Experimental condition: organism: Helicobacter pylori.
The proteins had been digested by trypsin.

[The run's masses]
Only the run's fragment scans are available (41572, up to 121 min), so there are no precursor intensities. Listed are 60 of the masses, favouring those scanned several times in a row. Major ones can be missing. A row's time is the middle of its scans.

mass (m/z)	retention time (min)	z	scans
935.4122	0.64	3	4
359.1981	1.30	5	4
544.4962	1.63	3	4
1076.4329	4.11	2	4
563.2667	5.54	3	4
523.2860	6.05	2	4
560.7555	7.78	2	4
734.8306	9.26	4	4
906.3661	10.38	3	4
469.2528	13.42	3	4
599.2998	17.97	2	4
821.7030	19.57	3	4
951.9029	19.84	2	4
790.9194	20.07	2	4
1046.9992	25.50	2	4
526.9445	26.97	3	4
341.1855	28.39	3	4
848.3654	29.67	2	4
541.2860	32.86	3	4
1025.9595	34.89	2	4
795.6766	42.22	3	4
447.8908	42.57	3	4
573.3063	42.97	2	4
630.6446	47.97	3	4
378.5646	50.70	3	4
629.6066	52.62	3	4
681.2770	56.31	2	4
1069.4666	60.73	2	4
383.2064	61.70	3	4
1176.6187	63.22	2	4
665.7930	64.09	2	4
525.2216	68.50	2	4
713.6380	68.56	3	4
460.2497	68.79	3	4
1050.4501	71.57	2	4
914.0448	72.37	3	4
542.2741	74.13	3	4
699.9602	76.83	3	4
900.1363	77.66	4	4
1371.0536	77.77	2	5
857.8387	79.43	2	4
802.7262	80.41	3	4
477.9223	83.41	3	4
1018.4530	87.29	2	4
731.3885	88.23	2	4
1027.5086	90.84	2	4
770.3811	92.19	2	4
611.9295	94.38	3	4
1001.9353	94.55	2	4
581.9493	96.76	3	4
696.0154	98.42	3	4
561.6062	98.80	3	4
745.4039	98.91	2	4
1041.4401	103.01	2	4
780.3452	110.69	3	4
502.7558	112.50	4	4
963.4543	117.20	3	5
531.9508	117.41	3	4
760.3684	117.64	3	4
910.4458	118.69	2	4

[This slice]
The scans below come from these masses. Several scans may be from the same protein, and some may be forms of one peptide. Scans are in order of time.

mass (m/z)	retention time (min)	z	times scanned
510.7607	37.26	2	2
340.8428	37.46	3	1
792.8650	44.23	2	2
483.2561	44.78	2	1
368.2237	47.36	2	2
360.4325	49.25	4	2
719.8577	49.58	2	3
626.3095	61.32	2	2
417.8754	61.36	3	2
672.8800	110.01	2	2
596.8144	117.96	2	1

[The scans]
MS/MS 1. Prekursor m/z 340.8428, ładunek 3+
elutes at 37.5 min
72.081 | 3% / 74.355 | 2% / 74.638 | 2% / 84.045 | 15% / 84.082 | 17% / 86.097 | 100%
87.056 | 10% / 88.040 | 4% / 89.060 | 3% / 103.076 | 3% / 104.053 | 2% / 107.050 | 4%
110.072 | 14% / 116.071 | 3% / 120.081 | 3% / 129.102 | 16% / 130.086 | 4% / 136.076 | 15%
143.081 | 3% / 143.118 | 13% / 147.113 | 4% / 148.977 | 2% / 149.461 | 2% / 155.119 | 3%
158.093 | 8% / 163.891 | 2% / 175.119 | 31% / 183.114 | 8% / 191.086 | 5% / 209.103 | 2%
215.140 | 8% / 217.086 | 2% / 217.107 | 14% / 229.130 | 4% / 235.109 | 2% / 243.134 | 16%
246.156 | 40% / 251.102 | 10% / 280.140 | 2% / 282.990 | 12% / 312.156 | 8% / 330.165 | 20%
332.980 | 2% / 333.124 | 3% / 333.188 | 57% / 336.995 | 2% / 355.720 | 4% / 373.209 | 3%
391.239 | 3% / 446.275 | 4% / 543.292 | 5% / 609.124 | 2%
Fragment assignments: 175.119 is y1 +R, 246.156 is y2 +A, 333.188 is y3 +S, 446.275 is y4 +L, 243.134 is b2 +IE, 330.165 is b3 +S, 158.093 is y1-NH3, 229.130 is y2-NH3, 543.292 is y5-NH3, 312.156 is b3-H2O, 215.140 is a2, 333.124 is int(SMN), 84.045 is imm E-H2O, 86.097 is imm L/I, 87.056 is imm N, 104.053 is imm M
Proposed sequence: IESMNLSAR, 0.99
Protein: DNA-directed RNA polymerase subunit alpha (rpoA, Q9ZJT5)

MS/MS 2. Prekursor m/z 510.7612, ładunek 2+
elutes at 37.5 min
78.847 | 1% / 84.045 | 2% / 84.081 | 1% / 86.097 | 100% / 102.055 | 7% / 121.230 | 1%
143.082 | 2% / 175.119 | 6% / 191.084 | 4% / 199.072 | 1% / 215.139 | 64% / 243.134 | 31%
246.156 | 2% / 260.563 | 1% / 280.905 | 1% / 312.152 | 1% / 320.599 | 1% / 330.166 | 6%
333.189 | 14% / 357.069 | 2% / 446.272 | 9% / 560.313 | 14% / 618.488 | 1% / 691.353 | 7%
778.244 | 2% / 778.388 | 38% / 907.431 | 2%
The same neutral mass as scan 1, in a different charge state and at about the same time. Shared peaks include scan 1's b2, b3, y1, y2, y3 and y4.
Fragment assignments: 175.119 is y1 +R, 246.156 is y2 +A, 333.189 is y3 +S, 446.272 is y4 +L, 560.313 is y5 +N, 691.353 is y6 +M, 778.388 is y7 +S, 907.431 is y8 +E, 243.134 is b2 +IE, 330.166 is b3 +S, 312.152 is b3-H2O, 215.139 is a2, 84.045 is imm E-H2O, 86.097 is imm L/I, 102.055 is imm E
Proposed sequence: IESMNLSAR, 0.99
Protein: DNA-directed RNA polymerase subunit alpha (rpoA, Q9ZJT5)

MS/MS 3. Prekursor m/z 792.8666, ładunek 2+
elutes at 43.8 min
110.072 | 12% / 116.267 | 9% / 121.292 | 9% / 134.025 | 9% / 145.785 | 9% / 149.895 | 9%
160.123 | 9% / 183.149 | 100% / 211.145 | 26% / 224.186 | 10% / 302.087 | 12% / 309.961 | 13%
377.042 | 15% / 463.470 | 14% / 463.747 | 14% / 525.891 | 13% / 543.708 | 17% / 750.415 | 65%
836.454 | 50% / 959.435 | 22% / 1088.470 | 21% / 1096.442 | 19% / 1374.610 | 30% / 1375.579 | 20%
Fragment assignments: 959.435 is y8, 1088.470 is y9 +E, 1374.610 is y12 +ANT, 211.145 is b2 +PI, 183.149 is a2
Proposed sequence: PIANTEYSGDYAQR, 0.60; or something unlisted, 0.40
Protein: DNA-directed RNA polymerase subunit alpha (rpoA, Q9ZJT5), if the peptide is right

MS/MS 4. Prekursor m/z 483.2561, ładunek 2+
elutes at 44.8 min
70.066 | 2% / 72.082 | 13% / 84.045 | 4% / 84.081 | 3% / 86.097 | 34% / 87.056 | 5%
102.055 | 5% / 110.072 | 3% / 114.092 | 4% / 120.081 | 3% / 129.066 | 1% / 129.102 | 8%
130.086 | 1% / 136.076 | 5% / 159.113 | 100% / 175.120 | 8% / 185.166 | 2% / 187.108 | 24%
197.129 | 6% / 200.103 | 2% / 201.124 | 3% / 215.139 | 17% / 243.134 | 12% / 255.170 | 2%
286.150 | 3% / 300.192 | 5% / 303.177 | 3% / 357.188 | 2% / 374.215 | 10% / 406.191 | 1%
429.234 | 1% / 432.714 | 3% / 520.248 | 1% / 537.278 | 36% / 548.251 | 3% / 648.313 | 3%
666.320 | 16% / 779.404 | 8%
Fragment assignments: 175.120 is y1 +R, 303.177 is y2 +Q, 374.215 is y3 +A, 537.278 is y4 +Y, 666.320 is y5 +E, 779.404 is y6 +L, 187.108 is b2 +SV, 300.192 is b3 +L, 429.234 is b4 +E, 286.150 is y2-NH3, 357.188 is y3-NH3, 520.248 is y4-NH3, 648.313 is y5-H2O, 159.113 is a2, 200.103 is int(AQ), 215.139 is int(LE-CO), 243.134 is int(LE), 72.082 is imm V, 84.045 is imm E-H2O, 86.097 is imm L/I, 102.055 is imm E, 136.076 is imm Y
Proposed sequence: SVLEYAQR, 0.99
Protein: Uncharacterized protein (B0X56_02580, A0ABD6QXZ3)

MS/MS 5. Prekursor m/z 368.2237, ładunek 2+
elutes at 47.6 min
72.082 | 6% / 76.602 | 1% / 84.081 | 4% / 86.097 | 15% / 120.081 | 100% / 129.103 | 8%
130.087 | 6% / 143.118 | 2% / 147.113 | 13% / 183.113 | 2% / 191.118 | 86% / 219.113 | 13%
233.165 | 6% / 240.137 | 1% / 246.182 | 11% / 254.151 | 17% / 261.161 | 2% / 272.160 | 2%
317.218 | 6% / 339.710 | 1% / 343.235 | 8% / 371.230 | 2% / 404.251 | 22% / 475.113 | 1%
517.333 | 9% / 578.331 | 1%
Fragment assignments: 147.113 is y1 +K, 246.182 is y2 +V, 317.218 is y3 +A, 404.251 is y4 +S, 517.333 is y5 +L, 219.113 is b2 +AF, 129.103 is y1-H2O, 130.087 is y1-NH3, 191.118 is a2, 233.165 is int(FL-CO), 254.151 is int(LSA-H2O), 261.161 is int(FL), 272.160 is int(LSA), 371.230 is int(LSAV), 72.082 is imm V, 84.081 is imm K-NH3, 86.097 is imm L/I, 120.081 is imm F
Proposed sequence: AFLSAVK, 0.99
Protein: DNA-directed RNA polymerase subunit alpha (rpoA, Q9ZJT5)

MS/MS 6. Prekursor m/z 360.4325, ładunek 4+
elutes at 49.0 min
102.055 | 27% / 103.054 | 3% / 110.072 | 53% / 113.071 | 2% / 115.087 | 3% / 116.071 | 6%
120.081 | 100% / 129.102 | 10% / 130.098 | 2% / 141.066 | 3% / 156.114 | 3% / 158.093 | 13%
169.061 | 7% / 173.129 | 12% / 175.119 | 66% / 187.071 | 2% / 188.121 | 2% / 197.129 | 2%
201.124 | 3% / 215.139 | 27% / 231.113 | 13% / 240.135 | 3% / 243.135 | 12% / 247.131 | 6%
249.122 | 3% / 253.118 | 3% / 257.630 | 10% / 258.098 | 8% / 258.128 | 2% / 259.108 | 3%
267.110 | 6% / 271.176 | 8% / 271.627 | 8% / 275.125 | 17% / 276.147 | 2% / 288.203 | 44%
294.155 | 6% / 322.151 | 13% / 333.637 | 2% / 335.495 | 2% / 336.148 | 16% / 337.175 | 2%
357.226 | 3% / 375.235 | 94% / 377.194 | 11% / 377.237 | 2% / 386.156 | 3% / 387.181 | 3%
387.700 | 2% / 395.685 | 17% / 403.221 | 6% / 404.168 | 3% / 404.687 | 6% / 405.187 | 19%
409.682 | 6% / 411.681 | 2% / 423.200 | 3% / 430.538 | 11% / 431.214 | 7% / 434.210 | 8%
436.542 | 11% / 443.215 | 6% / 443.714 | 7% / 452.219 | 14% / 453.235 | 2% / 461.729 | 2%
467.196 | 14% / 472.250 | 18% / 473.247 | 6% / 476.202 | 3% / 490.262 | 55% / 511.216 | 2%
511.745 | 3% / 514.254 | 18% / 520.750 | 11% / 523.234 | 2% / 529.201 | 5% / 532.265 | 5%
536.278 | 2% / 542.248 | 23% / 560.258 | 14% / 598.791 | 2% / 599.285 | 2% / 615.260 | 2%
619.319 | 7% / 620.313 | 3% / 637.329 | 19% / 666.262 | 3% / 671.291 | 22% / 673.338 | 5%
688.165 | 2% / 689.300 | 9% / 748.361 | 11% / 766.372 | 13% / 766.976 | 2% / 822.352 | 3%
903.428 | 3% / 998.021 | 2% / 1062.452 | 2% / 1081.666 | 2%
Fragment assignments: 175.119 is y1 +R, 288.203 is y2 +L, 375.235 is y3 +S, 188.121 is y3++, 490.262 is y4 +D, 637.329 is y5 +F, 766.372 is y6 +E, 903.428 is y7 +H, 452.219 is y7++, 520.750 is y8++ +H, 598.791 is y10++ +GV, 243.135 is b2 +IE, 536.278 is b5 +GVH, 673.338 is b6 +H, 337.175 is b6++, 158.093 is y1-NH3, 271.176 is y2-NH3, 357.226 is y3-H2O, 472.250 is y4-H2O, 619.319 is y5-H2O, 748.361 is y6-H2O, 443.215 is y7-H2O++, 511.745 is y8-H2O++, 215.139 is a2, 169.061 is int(EG-H2O), 173.129 is int(SL-CO), 187.071 is int(EG), 201.124 is int(SL), 247.131 is int(HH-CO), 267.110 is int(HE), 275.125 is int(HH), 294.155 is int(GVH), 386.156 is int(HHE-H2O), 404.168 is int(HHE), 423.200 is int(EGVH), 431.214 is int(GVHH), 529.201 is int(HEFD), 102.055 is imm E, 110.072 is imm H, 120.081 is imm F
Proposed sequence: IEGVHHEFDSLR, 0.99
Protein: DNA-directed RNA polymerase subunit alpha (rpoA, Q9ZJT5)

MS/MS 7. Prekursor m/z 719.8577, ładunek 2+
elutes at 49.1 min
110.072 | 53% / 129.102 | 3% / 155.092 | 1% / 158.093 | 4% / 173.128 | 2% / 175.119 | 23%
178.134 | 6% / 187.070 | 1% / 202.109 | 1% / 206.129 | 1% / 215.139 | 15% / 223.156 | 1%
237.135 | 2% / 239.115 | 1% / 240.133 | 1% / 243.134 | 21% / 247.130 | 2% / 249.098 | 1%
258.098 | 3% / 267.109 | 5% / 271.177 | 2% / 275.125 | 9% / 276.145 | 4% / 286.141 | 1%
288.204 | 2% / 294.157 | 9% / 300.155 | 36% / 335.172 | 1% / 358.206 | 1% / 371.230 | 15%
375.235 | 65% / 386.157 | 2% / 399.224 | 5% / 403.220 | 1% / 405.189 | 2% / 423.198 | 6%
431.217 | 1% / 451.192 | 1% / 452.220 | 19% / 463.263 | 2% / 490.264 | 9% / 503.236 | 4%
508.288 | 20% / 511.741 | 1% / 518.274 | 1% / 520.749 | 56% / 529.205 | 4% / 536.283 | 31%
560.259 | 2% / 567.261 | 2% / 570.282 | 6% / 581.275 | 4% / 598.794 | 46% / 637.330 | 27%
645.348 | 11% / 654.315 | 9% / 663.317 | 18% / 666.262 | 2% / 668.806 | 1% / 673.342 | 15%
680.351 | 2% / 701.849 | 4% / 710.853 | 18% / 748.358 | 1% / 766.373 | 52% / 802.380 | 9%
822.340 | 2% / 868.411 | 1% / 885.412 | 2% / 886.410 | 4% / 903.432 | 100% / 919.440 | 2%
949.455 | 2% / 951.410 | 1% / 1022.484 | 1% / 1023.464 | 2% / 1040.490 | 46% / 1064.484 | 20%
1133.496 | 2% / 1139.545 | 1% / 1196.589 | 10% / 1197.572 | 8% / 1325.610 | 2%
The same neutral mass as scan 6, in a different charge state and at about the same time. Recurring here: that scan's y3, y4, y5, y6, y7, y7++, y8++ and y10++.
Fragment assignments: 175.119 is y1 +R, 288.204 is y2 +L, 375.235 is y3 +S, 490.264 is y4 +D, 637.330 is y5 +F, 766.373 is y6 +E, 903.432 is y7 +H, 452.220 is y7++, 1040.490 is y8 +H, 520.749 is y8++, 570.282 is y9++ +V, 1196.589 is y10 +G, 598.794 is y10++, 663.317 is y11++ +E, 243.134 is b2 +IE, 300.155 is b3 +G, 399.224 is b4 +V, 536.283 is b5 +H, 673.342 is b6 +H, 802.380 is b7 +E, 949.455 is b8 +F, 1064.484 is b9 +D, 158.093 is y1-NH3, 271.177 is y2-NH3, 358.206 is y3-NH3, 748.358 is y6-H2O, 886.410 is y7-NH3, 1022.484 is y8-H2O, 1023.464 is y8-NH3, 511.741 is y8-H2O++, 654.315 is y11-H2O++, 518.274 is b5-H2O, 1133.496 is b10-H2O, 215.139 is a2, 371.230 is a4, 508.288 is a5, 645.348 is a6, 710.853 is prec-H2O++, 187.070 is int(EG), 237.135 is int(VH), 239.115 is int(HE-CO), 247.130 is int(HH-CO), 249.098 is int(HE-H2O), 267.109 is int(HE), 275.125 is int(HH), 286.141 is int(EGV), 294.157 is int(GVH), 423.198 is int(EGVH), 431.217 is int(GVHH), 503.236 is int(VHHE), 529.205 is int(HEFD), 110.072 is imm H
Proposed sequence: IEGVHHEFDSLR, 0.99
Protein: DNA-directed RNA polymerase subunit alpha (rpoA, Q9ZJT5)

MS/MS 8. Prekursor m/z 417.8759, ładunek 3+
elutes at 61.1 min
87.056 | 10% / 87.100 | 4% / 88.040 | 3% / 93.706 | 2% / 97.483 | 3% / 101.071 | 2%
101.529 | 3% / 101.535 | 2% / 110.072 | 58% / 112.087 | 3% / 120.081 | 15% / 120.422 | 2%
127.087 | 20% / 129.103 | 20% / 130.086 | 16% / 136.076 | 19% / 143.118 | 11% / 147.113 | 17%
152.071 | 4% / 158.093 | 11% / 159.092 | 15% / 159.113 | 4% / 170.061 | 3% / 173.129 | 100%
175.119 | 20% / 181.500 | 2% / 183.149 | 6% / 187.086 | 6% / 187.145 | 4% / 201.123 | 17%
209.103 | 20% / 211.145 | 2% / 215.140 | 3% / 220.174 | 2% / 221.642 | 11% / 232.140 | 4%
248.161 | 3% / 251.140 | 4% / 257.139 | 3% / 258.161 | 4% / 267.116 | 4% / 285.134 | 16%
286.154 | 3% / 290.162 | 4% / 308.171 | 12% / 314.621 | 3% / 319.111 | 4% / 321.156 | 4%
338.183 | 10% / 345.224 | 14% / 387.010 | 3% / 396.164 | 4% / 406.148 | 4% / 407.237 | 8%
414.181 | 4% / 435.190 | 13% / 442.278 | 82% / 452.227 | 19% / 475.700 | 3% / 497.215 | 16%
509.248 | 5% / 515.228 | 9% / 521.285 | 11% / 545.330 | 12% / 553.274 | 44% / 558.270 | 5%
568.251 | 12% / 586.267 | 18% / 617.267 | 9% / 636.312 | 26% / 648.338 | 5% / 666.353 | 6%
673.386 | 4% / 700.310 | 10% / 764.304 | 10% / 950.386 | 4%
Fragment assignments: 175.119 is y1 +R, 338.183 is y2 +Y, 452.227 is y3 +N, 553.274 is y4 +T, 666.353 is y5 +L, 285.134 is b2 +HF, 414.181 is b3 +E, 515.228 is b4 +T, 586.267 is b5 +A, 158.093 is y1-NH3, 321.156 is y2-NH3, 648.338 is y5-H2O, 396.164 is b3-H2O, 497.215 is b4-H2O, 568.251 is b5-H2O, 257.139 is a2, 558.270 is a5, 87.056 is imm N, 110.072 is imm H, 112.087 is imm R-NH3, 120.081 is imm F, 136.076 is imm Y
Proposed sequence: HFETALTNYR, 0.99
Protein: Uncharacterized protein (B0X56_02580, A0ABD6QXZ3)

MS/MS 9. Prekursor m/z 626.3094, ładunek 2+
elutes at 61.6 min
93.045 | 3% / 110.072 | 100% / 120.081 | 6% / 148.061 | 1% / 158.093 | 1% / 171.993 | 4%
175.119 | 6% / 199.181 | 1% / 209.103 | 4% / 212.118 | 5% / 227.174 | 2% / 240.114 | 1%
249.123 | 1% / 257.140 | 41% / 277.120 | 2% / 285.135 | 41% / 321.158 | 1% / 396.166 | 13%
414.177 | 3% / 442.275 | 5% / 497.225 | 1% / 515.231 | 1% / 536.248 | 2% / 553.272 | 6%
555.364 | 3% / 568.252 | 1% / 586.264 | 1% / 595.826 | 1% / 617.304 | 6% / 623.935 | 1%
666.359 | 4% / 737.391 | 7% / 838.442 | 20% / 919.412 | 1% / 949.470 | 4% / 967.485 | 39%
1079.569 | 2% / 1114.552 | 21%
Same neutral mass as scan 8, at another charge and at about the same time. The peaks in common include scan 8's b2, b3, b5, y1, y4 and y5.
Fragment assignments: 175.119 is y1 +R, 553.272 is y4 +TNY, 666.359 is y5 +L, 737.391 is y6 +A, 838.442 is y7 +T, 967.485 is y8 +E, 1114.552 is y9 +F, 285.135 is b2 +HF, 414.177 is b3 +E, 586.264 is b5 +TA, 158.093 is y1-NH3, 321.158 is y2-NH3, 536.248 is y4-NH3, 949.470 is y8-H2O, 396.166 is b3-H2O, 568.252 is b5-H2O, 257.140 is a2, 617.304 is prec-H2O++, 249.123 is int(FE-CO), 277.120 is int(FE), 110.072 is imm H, 120.081 is imm F
Proposed sequence: HFETALTNYR, 0.99
Protein: Uncharacterized protein (B0X56_02580, A0ABD6QXZ3)

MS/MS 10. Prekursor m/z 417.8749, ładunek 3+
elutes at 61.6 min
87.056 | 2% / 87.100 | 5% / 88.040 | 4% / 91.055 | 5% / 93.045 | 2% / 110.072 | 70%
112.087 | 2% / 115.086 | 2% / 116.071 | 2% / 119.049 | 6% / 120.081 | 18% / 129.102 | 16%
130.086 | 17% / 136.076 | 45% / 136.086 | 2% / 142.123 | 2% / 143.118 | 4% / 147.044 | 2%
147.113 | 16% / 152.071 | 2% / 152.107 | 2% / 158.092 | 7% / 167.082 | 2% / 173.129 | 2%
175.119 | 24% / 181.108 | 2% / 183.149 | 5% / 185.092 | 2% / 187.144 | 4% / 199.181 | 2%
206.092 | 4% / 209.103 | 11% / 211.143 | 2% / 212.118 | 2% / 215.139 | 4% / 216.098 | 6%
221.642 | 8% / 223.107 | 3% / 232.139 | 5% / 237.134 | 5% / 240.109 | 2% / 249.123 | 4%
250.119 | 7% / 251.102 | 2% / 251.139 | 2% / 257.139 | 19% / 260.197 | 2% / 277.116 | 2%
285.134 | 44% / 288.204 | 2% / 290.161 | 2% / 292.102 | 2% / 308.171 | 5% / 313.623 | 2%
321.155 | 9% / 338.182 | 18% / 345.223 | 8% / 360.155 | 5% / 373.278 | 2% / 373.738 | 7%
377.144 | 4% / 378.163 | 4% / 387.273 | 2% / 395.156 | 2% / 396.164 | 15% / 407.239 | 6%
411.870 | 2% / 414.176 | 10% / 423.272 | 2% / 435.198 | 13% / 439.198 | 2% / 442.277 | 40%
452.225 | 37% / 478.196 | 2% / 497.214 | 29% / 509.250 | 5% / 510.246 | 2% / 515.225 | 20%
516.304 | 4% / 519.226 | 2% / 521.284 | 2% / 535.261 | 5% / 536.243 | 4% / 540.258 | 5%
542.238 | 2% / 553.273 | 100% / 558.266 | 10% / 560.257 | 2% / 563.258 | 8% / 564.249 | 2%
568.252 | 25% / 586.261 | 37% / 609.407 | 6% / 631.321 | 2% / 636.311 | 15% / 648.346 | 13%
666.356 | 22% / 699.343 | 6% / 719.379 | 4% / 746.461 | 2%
The same neutral mass as scan 9, at another charge and at about the same time. The peaks in common include that scan's b2, b3, b5, y1, y4 and y5.
Fragment assignments: 175.119 is y1 +R, 338.182 is y2 +Y, 452.225 is y3 +N, 553.273 is y4 +T, 666.356 is y5 +L, 285.134 is b2 +HF, 414.176 is b3 +E, 515.225 is b4 +T, 586.261 is b5 +A, 699.343 is b6 +L, 158.092 is y1-NH3, 321.155 is y2-NH3, 435.198 is y3-NH3, 535.261 is y4-H2O, 536.243 is y4-NH3, 648.346 is y5-H2O, 719.379 is y6-H2O, 396.164 is b3-H2O, 497.214 is b4-H2O, 568.252 is b5-H2O, 257.139 is a2, 558.266 is a5, 411.870 is prec-H2O+++, 187.144 is int(LT-CO), 215.139 is int(LT), 216.098 is int(TN), 249.123 is int(FE-CO), 277.116 is int(FE), 360.155 is int(FET-H2O), 378.163 is int(FET), 87.056 is imm N, 110.072 is imm H, 112.087 is imm R-NH3, 120.081 is imm F, 136.076 is imm Y
Proposed sequence: HFETALTNYR, 0.99
Protein: Uncharacterized protein (B0X56_02580, A0ABD6QXZ3)

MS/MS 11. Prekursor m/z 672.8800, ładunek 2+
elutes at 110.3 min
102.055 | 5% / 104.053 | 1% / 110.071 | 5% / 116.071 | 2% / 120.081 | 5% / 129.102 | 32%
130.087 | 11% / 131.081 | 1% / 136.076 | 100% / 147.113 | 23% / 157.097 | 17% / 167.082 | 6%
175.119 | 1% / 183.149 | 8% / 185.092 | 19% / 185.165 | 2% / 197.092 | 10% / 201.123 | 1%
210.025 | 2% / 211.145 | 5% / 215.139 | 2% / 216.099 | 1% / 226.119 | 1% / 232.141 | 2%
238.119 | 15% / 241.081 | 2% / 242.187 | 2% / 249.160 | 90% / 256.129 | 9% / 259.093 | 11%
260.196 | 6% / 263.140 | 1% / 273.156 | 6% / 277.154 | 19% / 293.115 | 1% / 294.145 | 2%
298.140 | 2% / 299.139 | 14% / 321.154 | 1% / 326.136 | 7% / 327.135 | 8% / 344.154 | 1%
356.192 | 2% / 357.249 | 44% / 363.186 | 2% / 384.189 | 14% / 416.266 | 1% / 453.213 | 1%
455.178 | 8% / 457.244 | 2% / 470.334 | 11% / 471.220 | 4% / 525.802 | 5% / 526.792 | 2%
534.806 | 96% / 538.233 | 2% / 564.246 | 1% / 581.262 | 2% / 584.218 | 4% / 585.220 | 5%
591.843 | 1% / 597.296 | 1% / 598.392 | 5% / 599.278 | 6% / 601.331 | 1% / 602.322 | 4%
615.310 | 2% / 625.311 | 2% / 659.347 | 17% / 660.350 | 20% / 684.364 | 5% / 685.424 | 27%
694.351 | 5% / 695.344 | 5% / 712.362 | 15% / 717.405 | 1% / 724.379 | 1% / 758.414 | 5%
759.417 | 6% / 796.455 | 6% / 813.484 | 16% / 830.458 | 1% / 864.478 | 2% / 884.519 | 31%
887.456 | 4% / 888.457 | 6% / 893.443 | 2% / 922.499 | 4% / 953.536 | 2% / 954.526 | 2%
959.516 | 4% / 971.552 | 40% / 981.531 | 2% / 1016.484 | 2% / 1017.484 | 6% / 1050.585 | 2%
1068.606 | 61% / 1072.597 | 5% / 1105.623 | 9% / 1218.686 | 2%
Fragment assignments: 147.113 is y1 +K, 260.196 is y2 +L, 357.249 is y3 +P, 470.334 is y4 +L, 598.392 is y5 +Q, 685.424 is y6 +S, 813.484 is y7 +Q, 884.519 is y8 +A, 971.552 is y9 +S, 1068.606 is y10 +P, 534.806 is y10++, 277.154 is b2 +YL, 129.102 is y1-H2O, 130.087 is y1-NH3, 242.187 is y2-H2O, 796.455 is y7-NH3, 953.536 is y9-H2O, 954.526 is y9-NH3, 1050.585 is y10-H2O, 525.802 is y10-H2O++, 249.160 is a2, 157.097 is int(PS-CO), 167.082 is int(PS-H2O), 183.149 is int(LP-CO), 185.092 is int(PS), 211.145 is int(LP), 216.099 is int(QS), 238.119 is int(PSA-H2O), 256.129 is int(PSA), 344.154 is int(QSQ), 384.189 is int(PSAQ), 457.244 is int(QSQL), 471.220 is int(PSAQS), 599.278 is int(PSAQSQ), 136.076 is imm Y
Proposed sequence: YLPSAQSQLPLK, 0.99
Protein: Uncharacterized protein (B0X56_02580, A0ABD6QXZ3)

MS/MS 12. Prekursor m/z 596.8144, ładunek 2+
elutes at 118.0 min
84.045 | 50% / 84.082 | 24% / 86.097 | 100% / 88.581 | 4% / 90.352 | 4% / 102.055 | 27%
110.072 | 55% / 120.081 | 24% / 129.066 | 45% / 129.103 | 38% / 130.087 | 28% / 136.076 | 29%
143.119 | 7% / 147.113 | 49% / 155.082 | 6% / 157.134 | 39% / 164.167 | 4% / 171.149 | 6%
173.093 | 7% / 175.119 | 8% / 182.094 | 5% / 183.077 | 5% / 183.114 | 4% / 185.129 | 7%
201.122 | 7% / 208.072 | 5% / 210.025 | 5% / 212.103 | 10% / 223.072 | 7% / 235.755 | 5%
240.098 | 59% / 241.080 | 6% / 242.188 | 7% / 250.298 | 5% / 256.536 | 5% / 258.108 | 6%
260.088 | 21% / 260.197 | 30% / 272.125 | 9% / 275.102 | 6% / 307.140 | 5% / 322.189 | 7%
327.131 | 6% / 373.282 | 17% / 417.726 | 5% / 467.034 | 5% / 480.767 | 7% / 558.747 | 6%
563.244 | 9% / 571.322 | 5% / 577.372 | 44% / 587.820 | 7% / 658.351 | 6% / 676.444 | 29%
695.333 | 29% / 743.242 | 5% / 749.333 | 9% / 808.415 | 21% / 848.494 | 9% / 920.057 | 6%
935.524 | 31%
Fragment assignments: 147.113 is y1 +K, 260.197 is y2 +I, 373.282 is y3 +I, 577.372 is y5 +GF, 676.444 is y6 +V, 848.494 is y8 +GD, 935.524 is y9 +S, 258.108 is b2 +EQ, 129.103 is y1-H2O, 130.087 is y1-NH3, 242.188 is y2-H2O, 240.098 is b2-H2O, 241.080 is b2-NH3, 327.131 is b3-H2O, 102.055 is a1, 587.820 is prec-H2O++, 260.088 is int(SGD), 272.125 is int(GDV), 84.045 is imm E-H2O, 84.082 is imm K-NH3, 86.097 is imm L/I, 120.081 is imm F
Proposed sequence: EQSGDVGFIIK, 0.99
Protein: Uncharacterized protein (B0X56_02580, A0ABD6QXZ3)

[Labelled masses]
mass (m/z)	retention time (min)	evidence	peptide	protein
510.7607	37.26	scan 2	IESMNLSAR	rpoA
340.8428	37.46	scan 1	IESMNLSAR	rpoA
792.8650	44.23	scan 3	PIANTEYSGDYAQR (uncertain)	rpoA, if the peptide is right
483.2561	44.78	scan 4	SVLEYAQR	Uncharacterized protein (A0ABD6QXZ3)
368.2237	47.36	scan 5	AFLSAVK	rpoA
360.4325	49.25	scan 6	IEGVHHEFDSLR	rpoA
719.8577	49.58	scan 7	IEGVHHEFDSLR	rpoA
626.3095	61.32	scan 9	HFETALTNYR	Uncharacterized protein (A0ABD6QXZ3)
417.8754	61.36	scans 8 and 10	HFETALTNYR	Uncharacterized protein (A0ABD6QXZ3)
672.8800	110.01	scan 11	YLPSAQSQLPLK	Uncharacterized protein (A0ABD6QXZ3)
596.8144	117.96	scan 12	EQSGDVGFIIK	Uncharacterized protein (A0ABD6QXZ3)

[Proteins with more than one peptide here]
- Scans 1, 2, 5, 6 and 7: 3 peptides of DNA-directed RNA polymerase subunit alpha (rpoA, Q9ZJT5). These scans cover residues 61-72, 219-225 and 261-269 of its 344 residues. Scan 3 may belong here too.
- Scans 4, 8, 9, 10, 11 and 12: 4 peptides of Uncharacterized protein (B0X56_02580, A0ABD6QXZ3). These scans cover residues 12-22, 61-78 and 149-160 of its 179 residues.